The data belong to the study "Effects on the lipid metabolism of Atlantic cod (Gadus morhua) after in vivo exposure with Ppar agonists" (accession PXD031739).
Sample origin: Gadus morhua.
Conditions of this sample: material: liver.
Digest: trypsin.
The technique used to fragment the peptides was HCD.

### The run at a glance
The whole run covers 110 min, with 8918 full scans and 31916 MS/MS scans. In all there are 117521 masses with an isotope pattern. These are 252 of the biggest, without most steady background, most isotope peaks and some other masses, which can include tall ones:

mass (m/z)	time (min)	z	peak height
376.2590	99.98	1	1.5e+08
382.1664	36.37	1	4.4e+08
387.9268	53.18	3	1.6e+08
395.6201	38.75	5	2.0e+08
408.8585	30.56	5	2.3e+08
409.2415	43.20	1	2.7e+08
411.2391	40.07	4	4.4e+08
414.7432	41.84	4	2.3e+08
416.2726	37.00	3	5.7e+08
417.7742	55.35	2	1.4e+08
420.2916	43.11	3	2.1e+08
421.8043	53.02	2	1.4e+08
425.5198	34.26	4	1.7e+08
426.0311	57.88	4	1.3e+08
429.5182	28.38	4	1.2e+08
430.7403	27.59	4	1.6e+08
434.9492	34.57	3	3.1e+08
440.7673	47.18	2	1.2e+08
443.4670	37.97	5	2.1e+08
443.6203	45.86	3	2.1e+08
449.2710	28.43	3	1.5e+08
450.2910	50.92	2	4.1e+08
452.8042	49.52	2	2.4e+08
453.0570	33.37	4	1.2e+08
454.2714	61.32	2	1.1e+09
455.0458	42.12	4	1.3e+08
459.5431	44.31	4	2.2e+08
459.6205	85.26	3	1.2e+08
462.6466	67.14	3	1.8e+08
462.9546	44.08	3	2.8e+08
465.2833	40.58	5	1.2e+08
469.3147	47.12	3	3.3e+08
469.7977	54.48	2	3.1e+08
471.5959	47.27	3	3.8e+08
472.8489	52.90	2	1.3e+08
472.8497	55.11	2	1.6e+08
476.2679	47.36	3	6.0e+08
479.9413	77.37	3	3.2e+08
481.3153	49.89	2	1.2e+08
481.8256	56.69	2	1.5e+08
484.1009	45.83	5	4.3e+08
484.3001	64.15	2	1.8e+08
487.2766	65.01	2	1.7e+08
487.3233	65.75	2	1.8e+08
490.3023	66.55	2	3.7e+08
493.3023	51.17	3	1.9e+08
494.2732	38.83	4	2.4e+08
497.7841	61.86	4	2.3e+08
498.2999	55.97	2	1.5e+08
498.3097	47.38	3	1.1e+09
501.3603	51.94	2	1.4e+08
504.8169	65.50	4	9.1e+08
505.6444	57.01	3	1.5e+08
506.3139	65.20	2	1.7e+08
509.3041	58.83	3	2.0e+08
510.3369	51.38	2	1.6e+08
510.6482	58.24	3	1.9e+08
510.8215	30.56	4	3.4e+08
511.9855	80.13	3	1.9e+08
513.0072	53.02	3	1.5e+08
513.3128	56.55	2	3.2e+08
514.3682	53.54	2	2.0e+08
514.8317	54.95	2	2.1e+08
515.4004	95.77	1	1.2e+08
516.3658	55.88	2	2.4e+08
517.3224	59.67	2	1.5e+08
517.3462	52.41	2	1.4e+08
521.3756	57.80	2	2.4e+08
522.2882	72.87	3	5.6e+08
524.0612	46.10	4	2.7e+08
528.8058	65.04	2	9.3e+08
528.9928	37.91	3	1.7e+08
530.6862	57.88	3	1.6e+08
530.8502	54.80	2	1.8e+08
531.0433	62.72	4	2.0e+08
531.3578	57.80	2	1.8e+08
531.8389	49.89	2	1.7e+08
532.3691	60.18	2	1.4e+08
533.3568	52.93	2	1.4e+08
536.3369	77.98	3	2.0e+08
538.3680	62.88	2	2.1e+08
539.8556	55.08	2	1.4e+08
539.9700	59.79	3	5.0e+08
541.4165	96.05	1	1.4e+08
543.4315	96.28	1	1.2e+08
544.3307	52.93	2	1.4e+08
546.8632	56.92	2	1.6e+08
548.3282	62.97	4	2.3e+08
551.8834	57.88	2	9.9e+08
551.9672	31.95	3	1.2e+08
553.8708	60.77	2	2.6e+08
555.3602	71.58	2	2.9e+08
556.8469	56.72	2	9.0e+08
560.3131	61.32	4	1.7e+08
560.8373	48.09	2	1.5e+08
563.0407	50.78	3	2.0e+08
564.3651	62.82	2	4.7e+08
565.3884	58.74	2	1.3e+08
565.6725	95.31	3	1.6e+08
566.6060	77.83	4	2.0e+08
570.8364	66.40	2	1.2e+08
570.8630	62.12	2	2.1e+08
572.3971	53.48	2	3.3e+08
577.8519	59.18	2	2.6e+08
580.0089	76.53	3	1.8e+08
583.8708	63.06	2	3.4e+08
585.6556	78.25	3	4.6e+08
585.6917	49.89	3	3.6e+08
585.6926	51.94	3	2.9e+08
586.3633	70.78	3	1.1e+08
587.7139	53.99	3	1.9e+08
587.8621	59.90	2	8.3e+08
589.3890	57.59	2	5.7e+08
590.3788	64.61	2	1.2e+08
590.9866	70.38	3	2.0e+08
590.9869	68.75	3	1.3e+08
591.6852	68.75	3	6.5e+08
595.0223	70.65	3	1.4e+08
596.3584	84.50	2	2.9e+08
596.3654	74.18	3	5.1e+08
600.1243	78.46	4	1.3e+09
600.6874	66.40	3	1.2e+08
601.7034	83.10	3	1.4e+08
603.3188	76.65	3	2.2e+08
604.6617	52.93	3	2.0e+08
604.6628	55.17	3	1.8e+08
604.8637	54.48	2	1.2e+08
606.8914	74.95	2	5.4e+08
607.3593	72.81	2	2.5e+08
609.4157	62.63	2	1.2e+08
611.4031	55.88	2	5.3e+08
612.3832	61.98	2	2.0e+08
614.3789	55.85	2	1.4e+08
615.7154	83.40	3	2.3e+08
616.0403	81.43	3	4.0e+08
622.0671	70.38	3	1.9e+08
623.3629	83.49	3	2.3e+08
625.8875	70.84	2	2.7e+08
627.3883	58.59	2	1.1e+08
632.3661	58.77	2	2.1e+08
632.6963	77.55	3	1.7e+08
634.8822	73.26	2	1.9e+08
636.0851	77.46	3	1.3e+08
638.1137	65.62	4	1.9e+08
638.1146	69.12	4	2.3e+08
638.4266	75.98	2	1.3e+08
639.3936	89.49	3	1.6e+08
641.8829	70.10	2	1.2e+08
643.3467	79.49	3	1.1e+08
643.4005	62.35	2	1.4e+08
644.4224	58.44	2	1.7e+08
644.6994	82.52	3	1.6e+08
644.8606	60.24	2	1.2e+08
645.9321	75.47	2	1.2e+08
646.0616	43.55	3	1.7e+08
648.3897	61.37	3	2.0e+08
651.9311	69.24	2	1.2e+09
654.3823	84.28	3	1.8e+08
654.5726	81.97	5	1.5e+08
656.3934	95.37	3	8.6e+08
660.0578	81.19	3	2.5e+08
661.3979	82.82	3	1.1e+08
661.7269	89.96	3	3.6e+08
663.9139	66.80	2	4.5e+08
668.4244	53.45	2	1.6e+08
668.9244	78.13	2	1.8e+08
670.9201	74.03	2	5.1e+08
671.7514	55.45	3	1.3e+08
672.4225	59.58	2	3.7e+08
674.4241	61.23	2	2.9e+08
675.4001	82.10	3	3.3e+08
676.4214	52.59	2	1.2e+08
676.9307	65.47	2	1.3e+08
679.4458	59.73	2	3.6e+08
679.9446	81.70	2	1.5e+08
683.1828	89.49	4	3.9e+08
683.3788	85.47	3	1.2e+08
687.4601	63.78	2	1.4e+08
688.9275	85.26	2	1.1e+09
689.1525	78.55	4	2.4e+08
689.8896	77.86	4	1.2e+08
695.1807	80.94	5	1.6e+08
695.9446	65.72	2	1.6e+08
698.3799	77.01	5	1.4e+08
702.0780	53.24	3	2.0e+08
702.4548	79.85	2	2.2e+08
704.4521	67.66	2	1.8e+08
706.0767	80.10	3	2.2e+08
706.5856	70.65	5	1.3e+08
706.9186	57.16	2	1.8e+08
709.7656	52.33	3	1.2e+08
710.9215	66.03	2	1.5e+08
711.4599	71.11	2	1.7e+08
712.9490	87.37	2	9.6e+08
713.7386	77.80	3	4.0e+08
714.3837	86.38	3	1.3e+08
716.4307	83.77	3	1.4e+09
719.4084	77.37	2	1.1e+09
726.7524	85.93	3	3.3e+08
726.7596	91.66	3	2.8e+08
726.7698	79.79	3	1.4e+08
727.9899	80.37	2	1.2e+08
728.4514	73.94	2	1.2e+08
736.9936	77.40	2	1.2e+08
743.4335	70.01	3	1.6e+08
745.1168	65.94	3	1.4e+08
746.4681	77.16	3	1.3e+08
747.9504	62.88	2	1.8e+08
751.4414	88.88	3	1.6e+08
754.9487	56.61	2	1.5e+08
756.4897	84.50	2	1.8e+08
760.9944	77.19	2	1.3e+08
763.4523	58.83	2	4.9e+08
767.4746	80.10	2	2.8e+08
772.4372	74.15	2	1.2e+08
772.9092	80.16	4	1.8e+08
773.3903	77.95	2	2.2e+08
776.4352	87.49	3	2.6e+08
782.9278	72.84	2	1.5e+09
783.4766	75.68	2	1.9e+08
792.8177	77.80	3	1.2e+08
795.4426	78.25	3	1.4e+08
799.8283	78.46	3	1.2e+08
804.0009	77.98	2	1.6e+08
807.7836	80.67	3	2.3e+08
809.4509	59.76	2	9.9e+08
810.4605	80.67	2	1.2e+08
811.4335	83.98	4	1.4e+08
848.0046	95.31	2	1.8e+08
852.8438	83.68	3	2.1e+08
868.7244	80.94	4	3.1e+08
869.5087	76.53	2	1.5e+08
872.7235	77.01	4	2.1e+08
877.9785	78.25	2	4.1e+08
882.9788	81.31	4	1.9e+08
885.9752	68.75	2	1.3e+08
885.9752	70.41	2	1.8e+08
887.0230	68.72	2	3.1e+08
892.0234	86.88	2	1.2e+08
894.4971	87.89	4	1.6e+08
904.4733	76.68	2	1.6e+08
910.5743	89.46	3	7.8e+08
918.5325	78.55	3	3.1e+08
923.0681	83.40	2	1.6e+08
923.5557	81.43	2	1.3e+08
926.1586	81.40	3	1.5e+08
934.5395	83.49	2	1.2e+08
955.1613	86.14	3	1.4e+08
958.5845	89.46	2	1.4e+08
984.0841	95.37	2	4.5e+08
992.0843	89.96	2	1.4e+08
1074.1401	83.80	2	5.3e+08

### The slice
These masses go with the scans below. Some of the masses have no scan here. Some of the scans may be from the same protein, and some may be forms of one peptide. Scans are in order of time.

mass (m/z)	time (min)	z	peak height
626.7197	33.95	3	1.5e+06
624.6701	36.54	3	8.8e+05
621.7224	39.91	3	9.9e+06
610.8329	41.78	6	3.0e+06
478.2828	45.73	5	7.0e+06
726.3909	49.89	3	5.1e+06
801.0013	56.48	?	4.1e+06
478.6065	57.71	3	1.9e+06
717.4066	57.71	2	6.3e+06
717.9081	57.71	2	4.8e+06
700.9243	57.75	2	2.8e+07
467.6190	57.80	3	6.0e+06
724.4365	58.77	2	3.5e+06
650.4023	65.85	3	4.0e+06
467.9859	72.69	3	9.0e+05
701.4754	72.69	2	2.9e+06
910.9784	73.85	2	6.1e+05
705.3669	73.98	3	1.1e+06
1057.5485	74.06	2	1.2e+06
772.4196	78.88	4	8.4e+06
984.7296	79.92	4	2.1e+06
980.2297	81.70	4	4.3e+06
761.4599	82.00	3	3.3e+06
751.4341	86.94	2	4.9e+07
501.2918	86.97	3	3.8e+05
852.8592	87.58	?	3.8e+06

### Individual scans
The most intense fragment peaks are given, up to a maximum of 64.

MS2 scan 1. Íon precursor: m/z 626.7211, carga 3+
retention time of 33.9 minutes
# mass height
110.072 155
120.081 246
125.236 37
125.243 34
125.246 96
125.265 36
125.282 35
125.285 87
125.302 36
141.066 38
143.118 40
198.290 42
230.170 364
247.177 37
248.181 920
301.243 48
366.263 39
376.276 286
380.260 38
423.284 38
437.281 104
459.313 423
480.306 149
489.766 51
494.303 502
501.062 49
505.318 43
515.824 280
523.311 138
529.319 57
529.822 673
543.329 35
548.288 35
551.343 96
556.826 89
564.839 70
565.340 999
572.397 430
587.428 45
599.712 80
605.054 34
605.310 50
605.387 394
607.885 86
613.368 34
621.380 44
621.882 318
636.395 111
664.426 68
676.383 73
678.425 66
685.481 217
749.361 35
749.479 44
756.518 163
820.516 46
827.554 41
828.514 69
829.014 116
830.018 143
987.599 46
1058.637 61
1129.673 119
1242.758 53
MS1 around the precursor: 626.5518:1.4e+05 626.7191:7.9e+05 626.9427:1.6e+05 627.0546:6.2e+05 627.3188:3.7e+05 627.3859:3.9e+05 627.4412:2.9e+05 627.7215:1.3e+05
ID: [+229.1629]-K[+229.1629]ATNNAAIIM[+15.9949]K[+229.1629] - 99%
Source protein: Glia maturation factor, beta (GMFB, A0A8C5C717)
Identified fragments: 376.276 (y1) | 523.311 (y2) | 636.395 (y3) | 749.479 (y4) | 820.516 (y5) | 587.428 (b1) | 380.260 (b3++) | 437.281 (b4++) | 987.599 (b5) | 494.303 (b5++) | 1058.637 (b6) | 529.822 (b6++) | 1129.673 (b7) | 565.340 (b7++) | 1242.758 (b8) | 621.882 (b8++) | 678.425 (b9++) | 459.313 (y2-CH4SO) | 572.397 (y3-CH4SO) | 685.481 (y4-CH4SO) | 756.518 (y5-CH4SO) | 827.554 (y6-CH4SO) | 556.826 (b7-NH3++) | 613.368 (b8-NH3++) | 605.387 (precursor-CH4SO+++) | 230.170 (whole tag)

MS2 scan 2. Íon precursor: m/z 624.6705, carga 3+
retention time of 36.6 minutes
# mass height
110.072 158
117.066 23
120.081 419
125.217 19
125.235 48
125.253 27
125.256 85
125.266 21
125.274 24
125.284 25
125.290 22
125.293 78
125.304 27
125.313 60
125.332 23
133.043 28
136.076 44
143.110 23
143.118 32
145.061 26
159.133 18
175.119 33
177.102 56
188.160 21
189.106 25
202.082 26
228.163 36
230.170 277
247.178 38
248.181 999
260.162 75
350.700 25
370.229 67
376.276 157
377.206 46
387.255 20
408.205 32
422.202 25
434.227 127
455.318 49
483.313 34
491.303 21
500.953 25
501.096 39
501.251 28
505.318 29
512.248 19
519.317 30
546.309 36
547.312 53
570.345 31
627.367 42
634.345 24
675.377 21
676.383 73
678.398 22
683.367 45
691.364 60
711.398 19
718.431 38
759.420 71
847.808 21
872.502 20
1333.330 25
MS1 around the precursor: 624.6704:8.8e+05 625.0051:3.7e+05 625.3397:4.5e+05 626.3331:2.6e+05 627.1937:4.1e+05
ID: [+229.1629]-NTTHC[+57.0215]PTINLDK[+229.1629] - 50%
Source protein: Large ribosomal subunit protein uL15 (rpl27a, A0A8C4Z3G5), if the peptide is right
Identified fragments: 376.276 (y1) | 491.303 (y2) | 718.431 (y4) | 546.309 (b3) | 683.367 (b4) | 422.202 (b5++) | 691.364 (b10++) | 512.248 (b7-H2O++) | 110.072 (imm(H)) | 133.043 (imm(C(cam))) | 230.170 (whole tag)

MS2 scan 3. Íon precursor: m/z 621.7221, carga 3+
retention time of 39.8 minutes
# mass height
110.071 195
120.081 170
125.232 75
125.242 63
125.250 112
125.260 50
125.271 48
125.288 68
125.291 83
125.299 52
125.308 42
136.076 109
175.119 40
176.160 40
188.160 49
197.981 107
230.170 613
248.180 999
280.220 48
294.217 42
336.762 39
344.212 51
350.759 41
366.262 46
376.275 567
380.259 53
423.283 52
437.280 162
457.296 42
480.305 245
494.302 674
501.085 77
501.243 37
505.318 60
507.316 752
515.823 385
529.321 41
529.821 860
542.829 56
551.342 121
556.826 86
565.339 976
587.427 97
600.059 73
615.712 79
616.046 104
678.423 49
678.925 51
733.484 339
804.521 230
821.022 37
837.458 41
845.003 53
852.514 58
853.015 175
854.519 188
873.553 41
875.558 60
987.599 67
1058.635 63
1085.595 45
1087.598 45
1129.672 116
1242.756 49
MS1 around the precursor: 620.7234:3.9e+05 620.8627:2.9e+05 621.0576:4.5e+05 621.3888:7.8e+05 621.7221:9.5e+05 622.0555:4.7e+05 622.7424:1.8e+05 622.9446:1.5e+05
ID: [+229.1629]-K[+229.1629]ATNNAAIIMK[+229.1629] isolated at M+1 - 99%
Source protein: Glia maturation factor, beta (GMFB, A0A8C5C717)
Identified fragments: 376.275 (y1) | 507.316 (y2) | 733.484 (y4) | 804.521 (y5) | 875.558 (y6) | 587.427 (b1) | 294.217 (b1++) | 380.259 (b3++) | 873.553 (b4) | 437.280 (b4++) | 987.599 (b5) | 494.302 (b5++) | 1058.635 (b6) | 529.821 (b6++) | 1129.672 (b7) | 565.339 (b7++) | 1242.756 (b8) | 678.423 (b9++) | 556.826 (b7-NH3++) | 615.712 (precursor-NH3+++) | 230.170 (whole tag) | 616.046 (precursor-NH3+++ isotope) | 678.925 (b9++ isotope)

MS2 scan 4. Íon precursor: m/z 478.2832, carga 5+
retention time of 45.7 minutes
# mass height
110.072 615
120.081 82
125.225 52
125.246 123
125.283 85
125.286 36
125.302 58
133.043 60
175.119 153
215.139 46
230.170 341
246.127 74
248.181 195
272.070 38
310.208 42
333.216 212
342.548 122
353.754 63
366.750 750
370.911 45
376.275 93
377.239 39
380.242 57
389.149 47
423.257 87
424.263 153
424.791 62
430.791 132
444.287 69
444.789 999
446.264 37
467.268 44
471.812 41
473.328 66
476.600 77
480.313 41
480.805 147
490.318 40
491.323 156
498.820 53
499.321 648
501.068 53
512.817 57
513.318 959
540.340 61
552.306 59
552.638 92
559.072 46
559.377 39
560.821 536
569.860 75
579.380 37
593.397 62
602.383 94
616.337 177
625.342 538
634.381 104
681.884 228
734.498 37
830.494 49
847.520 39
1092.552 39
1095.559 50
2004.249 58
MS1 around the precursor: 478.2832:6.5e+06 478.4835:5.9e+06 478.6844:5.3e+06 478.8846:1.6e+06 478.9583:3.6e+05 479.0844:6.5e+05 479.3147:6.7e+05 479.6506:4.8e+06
ID: [+229.1629]-FK[+229.1629]PGHLEC[+57.0215]IDISK[+229.1629]R - 99%
Source protein: Glutaredoxin (thioltransferase) (GLRX, A0A8C5F6E7)
Identified fragments: 175.119 (y1) | 310.208 (y3++) | 366.750 (y4++) | 847.520 (y5) | 424.263 (y5++) | 480.805 (y6++) | 560.821 (y7++) | 625.342 (y8++) | 681.884 (y9++) | 377.239 (b1) | 734.498 (b2) | 444.789 (b4++) | 513.318 (b5++) | 342.548 (b5+++) | 569.860 (b6++) | 380.242 (b6+++) | 634.381 (b7++) | 423.257 (b7+++) | 476.600 (b8+++) | 552.638 (b10+++) | 602.383 (y3-NH3) | 830.494 (y5-NH3) | 552.306 (y7-NH3++) | 616.337 (y8-H2O++) | 389.149 (internal C[+57.0215]ID) | 110.072 (imm(H)) | 120.081 (imm(F)) | 133.043 (imm(C(cam))) | 230.170 (whole tag)

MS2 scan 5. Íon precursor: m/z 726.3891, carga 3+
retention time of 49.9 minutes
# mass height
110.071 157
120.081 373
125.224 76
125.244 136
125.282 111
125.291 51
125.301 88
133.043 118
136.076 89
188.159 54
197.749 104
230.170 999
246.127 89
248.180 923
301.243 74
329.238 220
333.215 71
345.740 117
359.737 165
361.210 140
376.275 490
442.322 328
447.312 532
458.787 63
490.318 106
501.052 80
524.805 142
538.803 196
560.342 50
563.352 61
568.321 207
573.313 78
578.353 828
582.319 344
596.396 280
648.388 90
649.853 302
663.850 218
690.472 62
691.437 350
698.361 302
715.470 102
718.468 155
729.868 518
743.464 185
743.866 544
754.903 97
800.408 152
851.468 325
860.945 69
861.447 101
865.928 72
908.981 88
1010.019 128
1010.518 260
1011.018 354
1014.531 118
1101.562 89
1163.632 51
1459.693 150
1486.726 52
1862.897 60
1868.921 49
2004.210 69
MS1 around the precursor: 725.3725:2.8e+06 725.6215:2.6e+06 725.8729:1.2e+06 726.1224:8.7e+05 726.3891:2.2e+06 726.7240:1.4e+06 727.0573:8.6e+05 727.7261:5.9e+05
ID: [+229.1629]-MK[+229.1629]PTC[+57.0215]SYC[+57.0215]IMAK[+229.1629] - 99%
Source protein: Glutaredoxin (thioltransferase) (GLRX, A0A8C5F6E7)
Identified fragments: 376.275 (y1) | 447.312 (y2) | 578.353 (y3) | 691.437 (y4) | 851.468 (y5) | 1014.531 (y6) | 1101.562 (y7) | 1459.693 (y10) | 908.981 (y11++) | 361.210 (b1) | 718.468 (b2) | 359.737 (b2++) | 458.787 (b4++) | 538.803 (b5++) | 1163.632 (b6) | 582.319 (b6++) | 663.850 (b7++) | 1486.726 (b8) | 743.866 (b8++) | 800.408 (b9++) | 865.928 (b10++) | 560.342 (y3-H2O) | 573.313 (b6-H2O++) | 333.215 (a1) | 690.472 (a2) | 133.043 (imm(C(cam))) | 136.076 (imm(Y)) | 230.170 (whole tag)

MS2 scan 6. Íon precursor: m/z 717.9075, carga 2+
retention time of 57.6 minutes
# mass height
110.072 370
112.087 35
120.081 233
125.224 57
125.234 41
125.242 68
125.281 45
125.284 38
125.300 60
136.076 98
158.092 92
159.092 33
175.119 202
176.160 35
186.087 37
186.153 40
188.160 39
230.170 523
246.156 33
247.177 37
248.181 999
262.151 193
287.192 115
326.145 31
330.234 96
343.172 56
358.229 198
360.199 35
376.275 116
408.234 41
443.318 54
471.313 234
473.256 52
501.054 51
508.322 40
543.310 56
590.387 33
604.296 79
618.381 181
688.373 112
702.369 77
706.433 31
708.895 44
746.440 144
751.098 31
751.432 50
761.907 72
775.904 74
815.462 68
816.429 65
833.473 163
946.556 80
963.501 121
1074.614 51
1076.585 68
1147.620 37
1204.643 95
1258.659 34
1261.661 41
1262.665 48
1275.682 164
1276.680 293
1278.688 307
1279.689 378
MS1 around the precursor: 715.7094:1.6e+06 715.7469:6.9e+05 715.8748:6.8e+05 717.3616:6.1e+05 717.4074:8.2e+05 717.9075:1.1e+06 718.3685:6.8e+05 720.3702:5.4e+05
ID: [+229.1629]-GALFQSLQNAR isolated at M+1 - 99%
Source protein: Prune exopolyphosphatase (A0A8C5AU54)
Identified fragments: 175.119 (y1) | 246.156 (y2) | 360.199 (y3) | 688.373 (y6) | 816.429 (y7) | 963.501 (y8) | 1076.585 (y9) | 1147.620 (y10) | 287.192 (b1) | 358.229 (b2) | 471.313 (b3) | 618.381 (b4) | 746.440 (b5) | 833.473 (b6) | 946.556 (b7) | 1074.614 (b8) | 158.092 (y1-NH3) | 343.172 (y3-NH3) | 815.462 (b6-H2O) | 330.234 (a2) | 443.318 (a3) | 590.387 (a4) | 708.895 (precursor-NH3++) | 112.087 (imm(R-NH3)) | 120.081 (imm(F)) | 230.170 (whole tag)

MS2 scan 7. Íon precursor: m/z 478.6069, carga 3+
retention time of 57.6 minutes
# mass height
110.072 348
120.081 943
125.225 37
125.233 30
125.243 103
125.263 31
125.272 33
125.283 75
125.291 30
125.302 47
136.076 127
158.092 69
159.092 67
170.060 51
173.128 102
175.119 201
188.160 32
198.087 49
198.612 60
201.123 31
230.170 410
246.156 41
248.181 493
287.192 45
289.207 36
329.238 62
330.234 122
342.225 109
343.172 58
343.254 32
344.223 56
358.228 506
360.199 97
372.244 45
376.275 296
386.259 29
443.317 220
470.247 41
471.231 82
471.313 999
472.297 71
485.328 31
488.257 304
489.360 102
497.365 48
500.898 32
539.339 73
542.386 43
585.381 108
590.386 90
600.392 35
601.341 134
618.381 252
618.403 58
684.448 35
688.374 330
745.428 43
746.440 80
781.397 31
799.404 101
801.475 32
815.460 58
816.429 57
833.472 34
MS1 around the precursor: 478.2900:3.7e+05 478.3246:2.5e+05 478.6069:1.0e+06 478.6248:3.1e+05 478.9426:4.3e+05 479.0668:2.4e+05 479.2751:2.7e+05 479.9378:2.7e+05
ID: [+229.1629]-GALFQSLQNAR - 99%
Source protein: Prune exopolyphosphatase (A0A8C5AU54)
Identified fragments: 175.119 (y1) | 246.156 (y2) | 360.199 (y3) | 488.257 (y4) | 601.341 (y5) | 688.374 (y6) | 816.429 (y7) | 287.192 (b1) | 358.228 (b2) | 471.313 (b3) | 618.381 (b4) | 746.440 (b5) | 833.472 (b6) | 158.092 (y1-NH3) | 343.172 (y3-NH3) | 470.247 (y4-H2O) | 471.231 (y4-NH3) | 799.404 (y7-NH3) | 815.460 (b6-H2O) | 330.234 (a2) | 443.317 (a3) | 590.386 (a4) | 173.128 (internal SL-CO) | 201.123 (internal SL) | 120.081 (imm(F)) | 230.170 (whole tag)

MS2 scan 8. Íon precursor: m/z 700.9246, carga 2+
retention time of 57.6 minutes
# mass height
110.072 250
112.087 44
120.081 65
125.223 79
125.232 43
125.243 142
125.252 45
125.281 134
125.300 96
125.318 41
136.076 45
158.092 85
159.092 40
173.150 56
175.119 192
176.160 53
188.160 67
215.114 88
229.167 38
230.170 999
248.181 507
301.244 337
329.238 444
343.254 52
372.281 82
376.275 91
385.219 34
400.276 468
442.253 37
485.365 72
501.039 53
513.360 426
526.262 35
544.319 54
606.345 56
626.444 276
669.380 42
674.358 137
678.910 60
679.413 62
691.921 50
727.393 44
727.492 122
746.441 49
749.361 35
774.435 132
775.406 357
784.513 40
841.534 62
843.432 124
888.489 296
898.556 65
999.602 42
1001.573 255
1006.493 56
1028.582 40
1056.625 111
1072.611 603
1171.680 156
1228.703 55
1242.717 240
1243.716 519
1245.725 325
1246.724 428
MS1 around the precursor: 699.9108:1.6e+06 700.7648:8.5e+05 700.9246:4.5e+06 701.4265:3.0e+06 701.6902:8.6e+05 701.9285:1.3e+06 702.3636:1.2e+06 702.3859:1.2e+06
ID: [+229.1629]-VALITGGGTGLGR - 99%
Source protein: 2,4-dienoyl CoA reductase 1, mitochondrial (decr1, A0A8C5AFC6)
Identified fragments: 175.119 (y1) | 674.358 (y8) | 775.406 (y9) | 888.489 (y10) | 1001.573 (y11) | 1072.611 (y12) | 329.238 (b1) | 400.276 (b2) | 513.360 (b3) | 626.444 (b4) | 727.492 (b5) | 784.513 (b6) | 841.534 (b7) | 898.556 (b8) | 999.602 (b9) | 1056.625 (b10) | 158.092 (y1-NH3) | 215.114 (y2-NH3) | 385.219 (y4-NH3) | 301.244 (a1) | 372.281 (a2) | 485.365 (a3) | 691.921 (precursor-H2O++) | 112.087 (imm(R-NH3)) | 230.170 (whole tag)

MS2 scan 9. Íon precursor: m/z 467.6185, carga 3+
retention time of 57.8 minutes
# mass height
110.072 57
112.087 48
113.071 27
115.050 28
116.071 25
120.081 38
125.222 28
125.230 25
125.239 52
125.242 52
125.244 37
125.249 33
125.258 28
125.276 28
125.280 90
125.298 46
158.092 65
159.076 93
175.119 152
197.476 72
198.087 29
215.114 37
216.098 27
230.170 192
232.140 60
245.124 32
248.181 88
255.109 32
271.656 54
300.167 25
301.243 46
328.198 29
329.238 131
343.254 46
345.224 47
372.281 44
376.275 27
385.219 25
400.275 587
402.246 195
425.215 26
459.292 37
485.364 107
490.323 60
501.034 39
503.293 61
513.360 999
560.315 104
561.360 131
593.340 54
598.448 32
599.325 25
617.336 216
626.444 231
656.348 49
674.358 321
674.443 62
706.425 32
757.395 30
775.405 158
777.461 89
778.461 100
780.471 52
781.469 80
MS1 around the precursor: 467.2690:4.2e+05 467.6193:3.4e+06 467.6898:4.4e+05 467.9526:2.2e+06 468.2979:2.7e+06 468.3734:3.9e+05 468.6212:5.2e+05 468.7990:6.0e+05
Same neutral mass as scan 8, at another charge and at about the same time. Shared peaks include that scan's b1, b2, b3, b4, y1, y8 and y9.
ID: [+229.1629]-VALITGGGTGLGR - 99%
Source protein: 2,4-dienoyl CoA reductase 1, mitochondrial (decr1, A0A8C5AFC6)
Identified fragments: 175.119 (y1) | 232.140 (y2) | 345.224 (y3) | 402.246 (y4) | 503.293 (y5) | 560.315 (y6) | 617.336 (y7) | 674.358 (y8) | 775.405 (y9) | 329.238 (b1) | 400.275 (b2) | 513.360 (b3) | 626.444 (b4) | 158.092 (y1-NH3) | 215.114 (y2-NH3) | 328.198 (y3-NH3) | 385.219 (y4-NH3) | 271.656 (y6-H2O++) | 599.325 (y7-H2O) | 300.167 (y7-H2O++) | 656.348 (y8-H2O) | 757.395 (y9-H2O) | 301.243 (a1) | 372.281 (a2) | 485.364 (a3) | 598.448 (a4) | 115.050 (internal GG) | 159.076 (internal TG) | 198.087 (internal TGG-H2O) | 216.098 (internal TGG) | 112.087 (imm(R-NH3)) | 230.170 (whole tag)

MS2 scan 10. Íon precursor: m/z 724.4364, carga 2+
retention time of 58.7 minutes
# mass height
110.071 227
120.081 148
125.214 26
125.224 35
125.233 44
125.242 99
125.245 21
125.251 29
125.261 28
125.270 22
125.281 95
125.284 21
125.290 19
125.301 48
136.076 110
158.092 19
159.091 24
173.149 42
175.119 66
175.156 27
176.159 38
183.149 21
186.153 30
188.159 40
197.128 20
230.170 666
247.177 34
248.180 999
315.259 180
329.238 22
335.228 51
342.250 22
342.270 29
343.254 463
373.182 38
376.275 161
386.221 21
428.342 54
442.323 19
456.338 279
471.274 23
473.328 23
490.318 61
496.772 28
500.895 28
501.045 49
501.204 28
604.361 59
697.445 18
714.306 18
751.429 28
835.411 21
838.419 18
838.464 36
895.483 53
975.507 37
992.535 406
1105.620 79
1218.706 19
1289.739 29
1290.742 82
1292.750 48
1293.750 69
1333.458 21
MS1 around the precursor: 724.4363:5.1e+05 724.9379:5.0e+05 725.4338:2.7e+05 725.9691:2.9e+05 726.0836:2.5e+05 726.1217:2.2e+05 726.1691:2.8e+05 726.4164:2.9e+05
ID: [+229.1629]-LLPGSFNNK[+229.1629] - 99%
Source protein: 2,4-dienoyl CoA reductase 1, mitochondrial (decr1, A0A8C5AFC6)
Identified fragments: 376.275 (y1) | 490.318 (y2) | 604.361 (y3) | 751.429 (y4) | 838.464 (y5) | 895.483 (y6) | 992.535 (y7) | 496.772 (y7++) | 1105.620 (y8) | 343.254 (b1) | 456.338 (b2) | 697.445 (b5) | 975.507 (y7-NH3) | 315.259 (a1) | 428.342 (a2) | 120.081 (imm(F)) | 230.170 (whole tag)

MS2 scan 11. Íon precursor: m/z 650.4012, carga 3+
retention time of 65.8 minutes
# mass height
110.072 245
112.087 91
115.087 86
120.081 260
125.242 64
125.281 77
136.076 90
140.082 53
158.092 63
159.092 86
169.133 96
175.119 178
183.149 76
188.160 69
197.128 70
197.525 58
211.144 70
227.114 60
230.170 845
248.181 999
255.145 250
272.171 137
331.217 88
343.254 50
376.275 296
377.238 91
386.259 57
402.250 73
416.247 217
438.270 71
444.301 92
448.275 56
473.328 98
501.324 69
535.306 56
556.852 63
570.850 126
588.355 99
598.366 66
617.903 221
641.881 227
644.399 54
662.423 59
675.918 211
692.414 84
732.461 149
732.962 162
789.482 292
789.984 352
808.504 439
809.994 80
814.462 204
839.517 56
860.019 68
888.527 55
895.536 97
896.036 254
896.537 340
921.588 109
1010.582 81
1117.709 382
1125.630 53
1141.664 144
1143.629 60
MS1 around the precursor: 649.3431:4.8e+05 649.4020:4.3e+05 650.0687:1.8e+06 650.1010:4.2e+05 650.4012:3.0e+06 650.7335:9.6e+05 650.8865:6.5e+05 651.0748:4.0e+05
ID: [+229.1629]-TLGSSRPVLPLLNVPR isolated at M+1 - 99%
Source protein: Prune exopolyphosphatase (A0A8C5AU54)
Identified fragments: 175.119 (y1) | 272.171 (y2) | 598.366 (y5) | 808.504 (y7) | 921.588 (y8) | 1117.709 (y10) | 331.217 (b1) | 444.301 (b2) | 501.324 (b3) | 588.355 (b4) | 416.247 (b6++) | 570.850 (b9++) | 675.918 (b11++) | 732.461 (b12++) | 789.482 (b13++) | 158.092 (y1-NH3) | 255.145 (y2-NH3) | 814.462 (b6-NH3) | 1010.582 (b8-NH3) | 473.328 (a3) | 438.270 (internal PLLN) | 112.087 (imm(R-NH3)) | 230.170 (whole tag) | 732.962 (b12++ isotope) | 789.984 (b13++ isotope)

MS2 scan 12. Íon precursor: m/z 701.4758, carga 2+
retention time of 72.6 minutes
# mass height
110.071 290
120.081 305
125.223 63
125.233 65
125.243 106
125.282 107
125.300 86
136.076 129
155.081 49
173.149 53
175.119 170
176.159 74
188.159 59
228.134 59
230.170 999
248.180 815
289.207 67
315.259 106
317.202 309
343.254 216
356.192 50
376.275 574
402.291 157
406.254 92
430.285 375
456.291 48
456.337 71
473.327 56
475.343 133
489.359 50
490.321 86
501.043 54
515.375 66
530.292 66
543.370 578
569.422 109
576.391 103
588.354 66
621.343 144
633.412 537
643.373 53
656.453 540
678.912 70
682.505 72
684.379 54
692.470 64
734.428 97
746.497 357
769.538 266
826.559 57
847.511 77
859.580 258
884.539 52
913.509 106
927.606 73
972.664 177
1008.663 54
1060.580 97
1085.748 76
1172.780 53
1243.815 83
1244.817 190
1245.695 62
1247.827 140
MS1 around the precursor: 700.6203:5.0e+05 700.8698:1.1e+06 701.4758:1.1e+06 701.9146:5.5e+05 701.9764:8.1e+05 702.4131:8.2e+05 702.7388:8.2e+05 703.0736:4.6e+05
ID: [+229.1629]-SILLIGTVK[+229.1629] - 99%
Source protein: Cholesteryl ester transfer protein (A0A8C4ZNM8)
Identified fragments: 376.275 (y1) | 475.343 (y2) | 576.391 (y3) | 633.412 (y4) | 746.497 (y5) | 859.580 (y6) | 972.664 (y7) | 1085.748 (y8) | 317.202 (b1) | 430.285 (b2) | 543.370 (b3) | 656.453 (b4) | 769.538 (b5) | 826.559 (b6) | 927.606 (b7) | 1008.663 (b8-H2O) | 289.207 (a1) | 402.291 (a2) | 515.375 (a3) | 692.470 (precursor-H2O++) | 230.170 (whole tag)

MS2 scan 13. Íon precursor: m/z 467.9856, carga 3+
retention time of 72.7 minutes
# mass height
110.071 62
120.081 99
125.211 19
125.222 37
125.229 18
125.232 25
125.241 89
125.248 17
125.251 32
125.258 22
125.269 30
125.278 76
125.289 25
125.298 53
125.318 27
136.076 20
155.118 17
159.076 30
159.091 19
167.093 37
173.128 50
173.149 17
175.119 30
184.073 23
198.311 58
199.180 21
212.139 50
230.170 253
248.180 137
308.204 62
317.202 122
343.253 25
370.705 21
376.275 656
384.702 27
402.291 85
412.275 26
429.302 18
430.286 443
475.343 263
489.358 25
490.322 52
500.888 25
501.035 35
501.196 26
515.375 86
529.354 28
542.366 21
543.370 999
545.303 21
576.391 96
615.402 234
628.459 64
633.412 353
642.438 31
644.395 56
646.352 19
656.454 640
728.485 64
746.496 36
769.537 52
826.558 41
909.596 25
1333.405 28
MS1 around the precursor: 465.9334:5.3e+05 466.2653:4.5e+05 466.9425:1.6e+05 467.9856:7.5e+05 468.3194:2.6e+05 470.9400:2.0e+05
The same neutral mass as scan 12, in a different charge state and at about the same time. Recurring here: scan 12's b4, b5, b6, y1, y2, y3, y4 and y5.
ID: [+229.1629]-SILLIGTVK[+229.1629] - 99%
Source protein: Cholesteryl ester transfer protein (A0A8C4ZNM8)
Identified fragments: 376.275 (y1) | 475.343 (y2) | 576.391 (y3) | 633.412 (y4) | 746.496 (y5) | 317.202 (b1) | 430.286 (b2) | 543.370 (b3) | 656.454 (b4) | 769.537 (b5) | 826.558 (b6) | 615.402 (y4-H2O) | 308.204 (y4-H2O++) | 728.485 (y5-H2O) | 412.275 (b2-H2O) | 909.596 (b7-H2O) | 402.291 (a2) | 515.375 (a3) | 628.459 (a4) | 159.076 (internal GT) | 230.170 (whole tag)

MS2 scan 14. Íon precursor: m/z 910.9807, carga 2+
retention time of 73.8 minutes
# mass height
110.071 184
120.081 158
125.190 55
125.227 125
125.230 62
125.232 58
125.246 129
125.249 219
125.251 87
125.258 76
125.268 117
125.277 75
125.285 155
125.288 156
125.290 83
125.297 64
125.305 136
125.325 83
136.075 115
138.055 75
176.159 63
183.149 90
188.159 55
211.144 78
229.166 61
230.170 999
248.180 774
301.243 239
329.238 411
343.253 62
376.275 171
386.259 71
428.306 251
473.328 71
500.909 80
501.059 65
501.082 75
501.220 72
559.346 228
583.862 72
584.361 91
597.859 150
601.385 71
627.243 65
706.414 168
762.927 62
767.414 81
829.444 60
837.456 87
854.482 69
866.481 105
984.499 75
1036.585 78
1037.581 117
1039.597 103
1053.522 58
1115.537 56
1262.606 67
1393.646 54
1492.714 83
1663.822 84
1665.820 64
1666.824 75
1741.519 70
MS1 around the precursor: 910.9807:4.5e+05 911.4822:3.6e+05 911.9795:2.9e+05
ID: [+229.1629]-VVMFMK[+229.1629]PTC[+57.0215]SY - 99%
Source protein: Glutaredoxin (thioltransferase) (GLRX, A0A8C5F6E7)
Identified fragments: 627.243 (y5) | 984.499 (y6) | 1115.537 (y7) | 1262.606 (y8) | 1393.646 (y9) | 1492.714 (y10) | 329.238 (b1) | 428.306 (b2) | 559.346 (b3) | 706.414 (b4) | 837.456 (b5) | 597.859 (b6++) | 301.243 (a1) | 767.414 (internal MFMK[+229.1629]) | 120.081 (imm(F)) | 136.075 (imm(Y)) | 230.170 (whole tag)

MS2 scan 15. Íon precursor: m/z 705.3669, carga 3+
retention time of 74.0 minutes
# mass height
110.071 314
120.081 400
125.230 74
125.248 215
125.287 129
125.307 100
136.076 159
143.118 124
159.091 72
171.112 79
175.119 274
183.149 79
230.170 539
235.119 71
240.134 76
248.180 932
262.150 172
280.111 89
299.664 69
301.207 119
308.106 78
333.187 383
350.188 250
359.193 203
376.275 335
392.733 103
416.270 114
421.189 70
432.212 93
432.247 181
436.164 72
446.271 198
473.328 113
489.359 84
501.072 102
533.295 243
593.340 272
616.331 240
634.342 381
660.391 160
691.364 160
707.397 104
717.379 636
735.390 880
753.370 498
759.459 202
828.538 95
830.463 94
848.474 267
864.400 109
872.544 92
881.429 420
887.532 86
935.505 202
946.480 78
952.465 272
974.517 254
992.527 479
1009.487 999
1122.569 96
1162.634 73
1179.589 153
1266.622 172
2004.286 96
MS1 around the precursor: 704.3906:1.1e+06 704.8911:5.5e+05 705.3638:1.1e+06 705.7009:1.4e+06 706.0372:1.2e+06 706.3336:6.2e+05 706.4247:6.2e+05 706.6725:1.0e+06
ID: [+229.1629]-AMTTTLSGLGAQC[+57.0215]FIASR - 99%
Source protein: 2,4-dienoyl CoA reductase 1, mitochondrial (decr1, A0A8C5AFC6)
Identified fragments: 175.119 (y1) | 262.150 (y2) | 333.187 (y3) | 446.271 (y4) | 593.340 (y5) | 753.370 (y6) | 881.429 (y7) | 952.465 (y8) | 1009.487 (y9) | 1122.569 (y10) | 1179.589 (y11) | 1266.622 (y12) | 301.207 (b1) | 432.247 (b2) | 533.295 (b3) | 634.342 (b4) | 735.390 (b5) | 848.474 (b6) | 935.505 (b7) | 992.527 (b8) | 1162.634 (b10) | 864.400 (y7-NH3) | 432.212 (y7-H2O++) | 616.331 (b4-H2O) | 717.379 (b5-H2O) | 830.463 (b6-H2O) | 974.517 (b8-H2O) | 707.397 (a5) | 143.118 (internal GL-CO) | 171.112 (internal GL) | 280.111 (internal C[+57.0215]F-CO) | 308.106 (internal C[+57.0215]F) | 359.193 (internal TLSG) | 421.189 (internal C[+57.0215]FI) | 436.164 (internal QC[+57.0215]F) | 120.081 (imm(F)) | 230.170 (whole tag)

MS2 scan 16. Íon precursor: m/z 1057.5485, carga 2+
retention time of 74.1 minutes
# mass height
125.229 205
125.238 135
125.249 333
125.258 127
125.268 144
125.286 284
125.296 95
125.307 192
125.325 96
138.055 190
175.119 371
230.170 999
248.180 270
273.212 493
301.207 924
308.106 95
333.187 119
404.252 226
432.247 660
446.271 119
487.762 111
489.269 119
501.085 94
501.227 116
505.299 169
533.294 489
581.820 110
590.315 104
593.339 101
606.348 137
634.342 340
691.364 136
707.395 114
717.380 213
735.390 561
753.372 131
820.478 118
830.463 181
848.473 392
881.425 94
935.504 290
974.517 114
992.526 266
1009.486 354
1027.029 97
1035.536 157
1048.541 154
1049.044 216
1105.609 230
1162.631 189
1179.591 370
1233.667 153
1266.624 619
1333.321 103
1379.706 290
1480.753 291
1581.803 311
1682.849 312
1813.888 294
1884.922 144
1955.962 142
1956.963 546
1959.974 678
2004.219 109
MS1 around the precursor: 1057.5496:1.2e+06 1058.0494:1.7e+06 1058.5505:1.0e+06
The same neutral mass as scan 15, at another charge and at about the same time. Recurring here: scan 15's y3, y4, y5, y6, y7, y9, y11 and y12.
ID: [+229.1629]-AMTTTLSGLGAQC[+57.0215]FIASR - 99%
Source protein: 2,4-dienoyl CoA reductase 1, mitochondrial (decr1, A0A8C5AFC6)
Identified fragments: 175.119 (y1) | 333.187 (y3) | 446.271 (y4) | 593.339 (y5) | 753.372 (y6) | 881.425 (y7) | 1009.486 (y9) | 1179.591 (y11) | 1266.624 (y12) | 1379.706 (y13) | 1480.753 (y14) | 1581.803 (y15) | 1682.849 (y16) | 1813.888 (y17) | 301.207 (b1) | 432.247 (b2) | 533.294 (b3) | 634.342 (b4) | 735.390 (b5) | 848.473 (b6) | 935.504 (b7) | 992.526 (b8) | 1105.609 (b9) | 1162.631 (b10) | 1233.667 (b11) | 717.380 (b5-H2O) | 830.463 (b6-H2O) | 974.517 (b8-H2O) | 273.212 (a1) | 404.252 (a2) | 505.299 (a3) | 606.348 (a4) | 707.395 (a5) | 820.478 (a6) | 1048.541 (precursor-H2O++) | 1049.044 (precursor-NH3++) | 308.106 (internal C[+57.0215]F) | 230.170 (whole tag)

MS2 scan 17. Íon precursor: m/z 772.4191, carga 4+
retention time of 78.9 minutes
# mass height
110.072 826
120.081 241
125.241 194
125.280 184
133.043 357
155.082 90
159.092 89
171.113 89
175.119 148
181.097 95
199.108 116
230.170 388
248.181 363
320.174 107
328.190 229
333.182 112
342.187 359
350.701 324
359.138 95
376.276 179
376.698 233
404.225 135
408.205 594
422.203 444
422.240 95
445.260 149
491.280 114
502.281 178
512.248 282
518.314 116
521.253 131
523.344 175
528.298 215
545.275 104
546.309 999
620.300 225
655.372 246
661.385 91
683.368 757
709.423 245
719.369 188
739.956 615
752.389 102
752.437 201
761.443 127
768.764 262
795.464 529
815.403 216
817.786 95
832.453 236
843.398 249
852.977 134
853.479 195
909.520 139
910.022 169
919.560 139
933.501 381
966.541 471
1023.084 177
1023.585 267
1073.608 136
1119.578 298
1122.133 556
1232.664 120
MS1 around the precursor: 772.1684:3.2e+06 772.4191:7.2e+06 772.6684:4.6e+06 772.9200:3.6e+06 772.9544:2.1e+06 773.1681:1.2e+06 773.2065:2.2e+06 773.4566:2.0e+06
ID: [+229.1629]-NTTHC[+57.0215]PTINLDK[+229.1629]LWTLVSEQTR isolated at M+1 - 99%
Source protein: Large ribosomal subunit protein uL15 (rpl27a, A0A8C4Z3G5)
Identified fragments: 175.119 (y1) | 404.225 (y3) | 620.300 (y5) | 719.369 (y6) | 832.453 (y7) | 933.501 (y8) | 1119.578 (y9) | 1232.664 (y10) | 795.464 (y11++) | 852.977 (y12++) | 909.520 (y13++) | 966.541 (y14++) | 1023.084 (y15++) | 1073.608 (y16++) | 1122.133 (y17++) | 445.260 (b2) | 546.309 (b3) | 683.368 (b4) | 342.187 (b4++) | 843.398 (b5) | 422.203 (b5++) | 521.253 (b7++) | 528.298 (b3-H2O) | 333.182 (b4-H2O++) | 512.248 (b7-H2O++) | 518.314 (a3) | 655.372 (a4) | 815.403 (a5) | 171.113 (internal PT-CO) | 181.097 (internal PT-H2O) | 199.108 (internal PT) | 359.138 (internal C[+57.0215]PT) | 110.072 (imm(H)) | 133.043 (imm(C(cam))) | 159.092 (imm(W)) | 230.170 (whole tag) | 853.479 (y12++ isotope) | 910.022 (y13++ isotope) | 1023.585 (y15++ isotope)

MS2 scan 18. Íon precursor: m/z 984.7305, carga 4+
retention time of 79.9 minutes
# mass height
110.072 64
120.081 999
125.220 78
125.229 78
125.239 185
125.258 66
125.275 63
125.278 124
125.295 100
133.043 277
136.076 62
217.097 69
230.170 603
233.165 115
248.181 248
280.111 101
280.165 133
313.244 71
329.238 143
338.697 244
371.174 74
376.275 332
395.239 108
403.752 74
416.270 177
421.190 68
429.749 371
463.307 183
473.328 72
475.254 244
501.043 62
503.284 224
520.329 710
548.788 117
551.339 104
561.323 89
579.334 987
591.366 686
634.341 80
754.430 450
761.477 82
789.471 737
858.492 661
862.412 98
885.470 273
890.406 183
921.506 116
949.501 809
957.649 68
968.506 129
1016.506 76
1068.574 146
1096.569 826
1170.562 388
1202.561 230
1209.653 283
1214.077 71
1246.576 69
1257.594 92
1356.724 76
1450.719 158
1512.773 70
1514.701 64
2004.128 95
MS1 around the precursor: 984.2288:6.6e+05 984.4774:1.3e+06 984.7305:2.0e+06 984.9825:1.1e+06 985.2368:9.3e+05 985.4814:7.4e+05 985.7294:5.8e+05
ID: [+229.1629]-VSYPLC[+57.0215]FIFSSPC[+57.0215]DC[+57.0215]K[+229.1629]PEQQM[+15.9949]MYAGSK[+229.1629] isolated at M+2 - 95%
Source protein: Glia maturation factor, beta (GMFB, A0A8C5C717)
Identified fragments: 376.275 (y1) | 463.307 (y2) | 520.329 (y3) | 591.366 (y4) | 754.430 (y5) | 885.470 (y6) | 1016.506 (y13++) | 1202.561 (y16++) | 329.238 (b1) | 416.270 (b2) | 579.334 (b3) | 789.471 (b5) | 949.501 (b6) | 1096.569 (b7) | 1209.653 (b8) | 1356.724 (b9) | 968.506 (y7-CH4SO) | 1450.719 (y11-CH4SO) | 1170.562 (y16-CH4SO++) | 561.323 (b3-H2O) | 1512.773 (b11-H2O) | 551.339 (a3) | 761.477 (a5) | 921.506 (a6) | 1068.574 (a7) | 371.174 (internal PLC[+57.0215]) | 421.190 (internal LC[+57.0215]F) | 890.406 (internal PC[+57.0215]DC[+57.0215]K[+229.1629]) | 120.081 (imm(F)) | 133.043 (imm(C(cam))) | 136.076 (imm(Y)) | 230.170 (whole tag)

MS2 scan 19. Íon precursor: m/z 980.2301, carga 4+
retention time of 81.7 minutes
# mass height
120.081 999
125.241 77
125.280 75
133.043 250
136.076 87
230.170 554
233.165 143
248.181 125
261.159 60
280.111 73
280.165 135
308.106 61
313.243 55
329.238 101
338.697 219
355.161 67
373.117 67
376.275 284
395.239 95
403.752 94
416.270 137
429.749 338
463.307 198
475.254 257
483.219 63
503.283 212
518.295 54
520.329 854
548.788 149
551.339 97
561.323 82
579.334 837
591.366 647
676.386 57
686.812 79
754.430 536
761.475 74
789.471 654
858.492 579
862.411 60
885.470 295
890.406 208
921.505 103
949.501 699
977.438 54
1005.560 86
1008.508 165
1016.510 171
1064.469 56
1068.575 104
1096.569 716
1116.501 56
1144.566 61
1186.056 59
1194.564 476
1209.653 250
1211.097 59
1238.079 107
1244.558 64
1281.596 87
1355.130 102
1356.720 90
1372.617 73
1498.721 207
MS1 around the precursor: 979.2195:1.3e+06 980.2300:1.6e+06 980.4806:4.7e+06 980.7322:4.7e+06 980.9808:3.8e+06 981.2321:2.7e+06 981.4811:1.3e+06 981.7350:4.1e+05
ID: [+229.1629]-VSYPLC[+57.0215]FIFSSPC[+57.0215]DC[+57.0215]K[+229.1629]PEQQMMYAGSK[+229.1629] - 99%
Source protein: Glia maturation factor, beta (GMFB, A0A8C5C717)
Identified fragments: 376.275 (y1) | 463.307 (y2) | 520.329 (y3) | 591.366 (y4) | 754.430 (y5) | 885.470 (y6) | 1016.510 (y7) | 1144.566 (y8) | 1498.721 (y11) | 1008.508 (y13++) | 1194.564 (y16++) | 1238.079 (y17++) | 1281.596 (y18++) | 1355.130 (y19++) | 329.238 (b1) | 416.270 (b2) | 579.334 (b3) | 676.386 (b4) | 789.471 (b5) | 949.501 (b6) | 1096.569 (b7) | 1209.653 (b8) | 1356.720 (b9) | 1186.056 (y16-NH3++) | 561.323 (b3-H2O) | 551.339 (a3) | 761.475 (a5) | 921.505 (a6) | 1068.575 (a7) | 233.165 (internal FI-CO) | 261.159 (internal FI) | 280.111 (internal C[+57.0215]F-CO) | 308.106 (internal C[+57.0215]F) | 355.161 (internal PEQ) | 373.117 (internal PC[+57.0215]D) | 483.219 (internal PEQQ) | 518.295 (internal C[+57.0215]K[+229.1629]) | 890.406 (internal PC[+57.0215]DC[+57.0215]K[+229.1629]) | 120.081 (imm(F)) | 133.043 (imm(C(cam))) | 136.076 (imm(Y)) | 230.170 (whole tag)

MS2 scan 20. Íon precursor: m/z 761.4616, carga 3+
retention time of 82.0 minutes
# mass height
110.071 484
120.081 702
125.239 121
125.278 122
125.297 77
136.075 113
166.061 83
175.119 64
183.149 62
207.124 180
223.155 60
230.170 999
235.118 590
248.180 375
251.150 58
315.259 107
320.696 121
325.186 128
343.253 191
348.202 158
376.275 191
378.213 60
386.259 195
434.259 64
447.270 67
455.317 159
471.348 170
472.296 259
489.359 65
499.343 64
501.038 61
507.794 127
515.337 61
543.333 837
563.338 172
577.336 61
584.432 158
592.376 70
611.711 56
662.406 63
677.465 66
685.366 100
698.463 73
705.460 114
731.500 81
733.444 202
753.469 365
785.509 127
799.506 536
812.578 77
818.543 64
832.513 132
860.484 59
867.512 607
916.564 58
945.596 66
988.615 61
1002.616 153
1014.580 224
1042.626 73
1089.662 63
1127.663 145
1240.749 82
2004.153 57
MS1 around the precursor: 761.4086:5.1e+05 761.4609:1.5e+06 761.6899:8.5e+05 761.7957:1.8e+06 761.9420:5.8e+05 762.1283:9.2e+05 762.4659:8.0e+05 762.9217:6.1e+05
ID: unknown

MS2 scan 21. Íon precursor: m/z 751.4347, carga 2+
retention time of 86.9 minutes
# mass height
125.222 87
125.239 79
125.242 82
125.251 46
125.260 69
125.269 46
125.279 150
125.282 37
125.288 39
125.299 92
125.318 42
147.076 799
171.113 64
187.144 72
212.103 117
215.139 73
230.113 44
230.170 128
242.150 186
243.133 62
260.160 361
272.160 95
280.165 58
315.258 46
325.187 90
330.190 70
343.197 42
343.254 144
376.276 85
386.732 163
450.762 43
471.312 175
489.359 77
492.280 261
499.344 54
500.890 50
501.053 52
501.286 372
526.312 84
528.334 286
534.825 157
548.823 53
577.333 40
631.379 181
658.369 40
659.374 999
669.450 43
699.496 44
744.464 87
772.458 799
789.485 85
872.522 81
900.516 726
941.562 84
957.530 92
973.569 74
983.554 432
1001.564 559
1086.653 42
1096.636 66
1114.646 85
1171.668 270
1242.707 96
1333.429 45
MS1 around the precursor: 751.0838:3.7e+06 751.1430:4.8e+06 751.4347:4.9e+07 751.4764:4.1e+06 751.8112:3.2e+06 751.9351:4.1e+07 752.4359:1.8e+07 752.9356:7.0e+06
ID: [+229.1629]-LQGMLQTIGALQ - 99%
Source protein: Glutaredoxin (thioltransferase) (GLRX, A0A8C5F6E7)
Identified fragments: 147.076 (y1) | 260.160 (y2) | 343.254 (b1) | 471.312 (b2) | 528.334 (b3) | 659.374 (b4) | 772.458 (b5) | 900.516 (b6) | 1001.564 (b7) | 1114.646 (b8) | 1171.668 (b9) | 1242.707 (b10) | 242.150 (y2-H2O) | 243.133 (y2-NH3) | 983.554 (b7-H2O) | 1096.636 (b8-H2O) | 315.258 (a1) | 631.379 (a4) | 744.464 (a5) | 872.522 (a6) | 973.569 (a7) | 1086.653 (a8) | 171.113 (internal IG) | 187.144 (internal TI-CO) | 212.103 (internal QT-H2O) | 215.139 (internal TI) | 230.113 (internal QT) | 272.160 (internal TIG) | 325.187 (internal LQT-H2O) | 343.197 (internal LQT) | 230.170 (whole tag)

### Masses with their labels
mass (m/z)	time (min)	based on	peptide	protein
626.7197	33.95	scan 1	[+229.1629]-K[+229.1629]ATNNAAIIM[+15.9949]K[+229.1629]	GMFB
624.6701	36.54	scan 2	[+229.1629]-NTTHC[+57.0215]PTINLDK[+229.1629] (uncertain)	rpl27a, if the peptide is right
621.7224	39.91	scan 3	[+229.1629]-K[+229.1629]ATNNAAIIMK[+229.1629] isolated at M+1	GMFB
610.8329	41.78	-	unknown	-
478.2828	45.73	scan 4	[+229.1629]-FK[+229.1629]PGHLEC[+57.0215]IDISK[+229.1629]R	GLRX
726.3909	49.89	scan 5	[+229.1629]-MK[+229.1629]PTC[+57.0215]SYC[+57.0215]IMAK[+229.1629]	GLRX
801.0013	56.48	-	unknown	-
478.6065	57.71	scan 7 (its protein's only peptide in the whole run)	[+229.1629]-GALFQSLQNAR	Prune exopolyphosphatase (A0A8C5AU54) (rests on one peptide)
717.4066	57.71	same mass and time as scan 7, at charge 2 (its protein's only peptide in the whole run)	[+229.1629]-GALFQSLQNAR	Prune exopolyphosphatase (A0A8C5AU54) (rests on one peptide)
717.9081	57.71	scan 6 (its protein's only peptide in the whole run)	[+229.1629]-GALFQSLQNAR isolated at M+1	Prune exopolyphosphatase (A0A8C5AU54) (rests on one peptide)
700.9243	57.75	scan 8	[+229.1629]-VALITGGGTGLGR	decr1
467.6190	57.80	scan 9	[+229.1629]-VALITGGGTGLGR	decr1
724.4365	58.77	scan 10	[+229.1629]-LLPGSFNNK[+229.1629]	decr1
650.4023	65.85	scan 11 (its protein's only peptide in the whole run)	[+229.1629]-TLGSSRPVLPLLNVPR isolated at M+1	Prune exopolyphosphatase (A0A8C5AU54) (rests on one peptide)
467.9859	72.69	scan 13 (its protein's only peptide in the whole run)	[+229.1629]-SILLIGTVK[+229.1629]	Cholesteryl ester transfer protein (A0A8C4ZNM8) (rests on one peptide)
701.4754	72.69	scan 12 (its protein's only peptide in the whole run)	[+229.1629]-SILLIGTVK[+229.1629]	Cholesteryl ester transfer protein (A0A8C4ZNM8) (rests on one peptide)
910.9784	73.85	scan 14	[+229.1629]-VVMFMK[+229.1629]PTC[+57.0215]SY	GLRX
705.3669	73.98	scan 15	[+229.1629]-AMTTTLSGLGAQC[+57.0215]FIASR	decr1
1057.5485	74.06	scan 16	[+229.1629]-AMTTTLSGLGAQC[+57.0215]FIASR	decr1
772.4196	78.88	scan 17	[+229.1629]-NTTHC[+57.0215]PTINLDK[+229.1629]LWTLVSEQTR isolated at M+1	rpl27a
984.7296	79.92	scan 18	[+229.1629]-VSYPLC[+57.0215]FIFSSPC[+57.0215]DC[+57.0215]K[+229.1629]PEQQM[+15.9949]MYAGSK[+229.1629] isolated at M+2	GMFB
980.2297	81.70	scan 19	[+229.1629]-VSYPLC[+57.0215]FIFSSPC[+57.0215]DC[+57.0215]K[+229.1629]PEQQMMYAGSK[+229.1629]	GMFB
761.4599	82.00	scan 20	unknown	-
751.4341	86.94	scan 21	[+229.1629]-LQGMLQTIGALQ	GLRX
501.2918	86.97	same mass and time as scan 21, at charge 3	[+229.1629]-LQGMLQTIGALQ	GLRX
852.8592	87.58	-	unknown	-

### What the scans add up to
- Scans 1, 3, 18 and 19: 2 peptides of Glia maturation factor, beta (GMFB, A0A8C5C717). These scans cover residues 25-35 and 82-108 of its 161 residues.
- Scans 4, 5, 14 and 21: 4 peptides of Glutaredoxin (thioltransferase) (GLRX, A0A8C5F6E7). These scans cover residues 15-30, 38-51 and 95-106 of its 106 residues.
- Scans 6, 7 and 11: 2 peptides of Prune exopolyphosphatase (A0A8C5AU54). These scans cover residues 61-76 and 228-238 of its 424 residues.
- Scans 8, 9, 10, 15 and 16: 3 peptides of 2,4-dienoyl CoA reductase 1, mitochondrial (decr1, A0A8C5AFC6). These scans cover residues 46-85 of its 330 residues.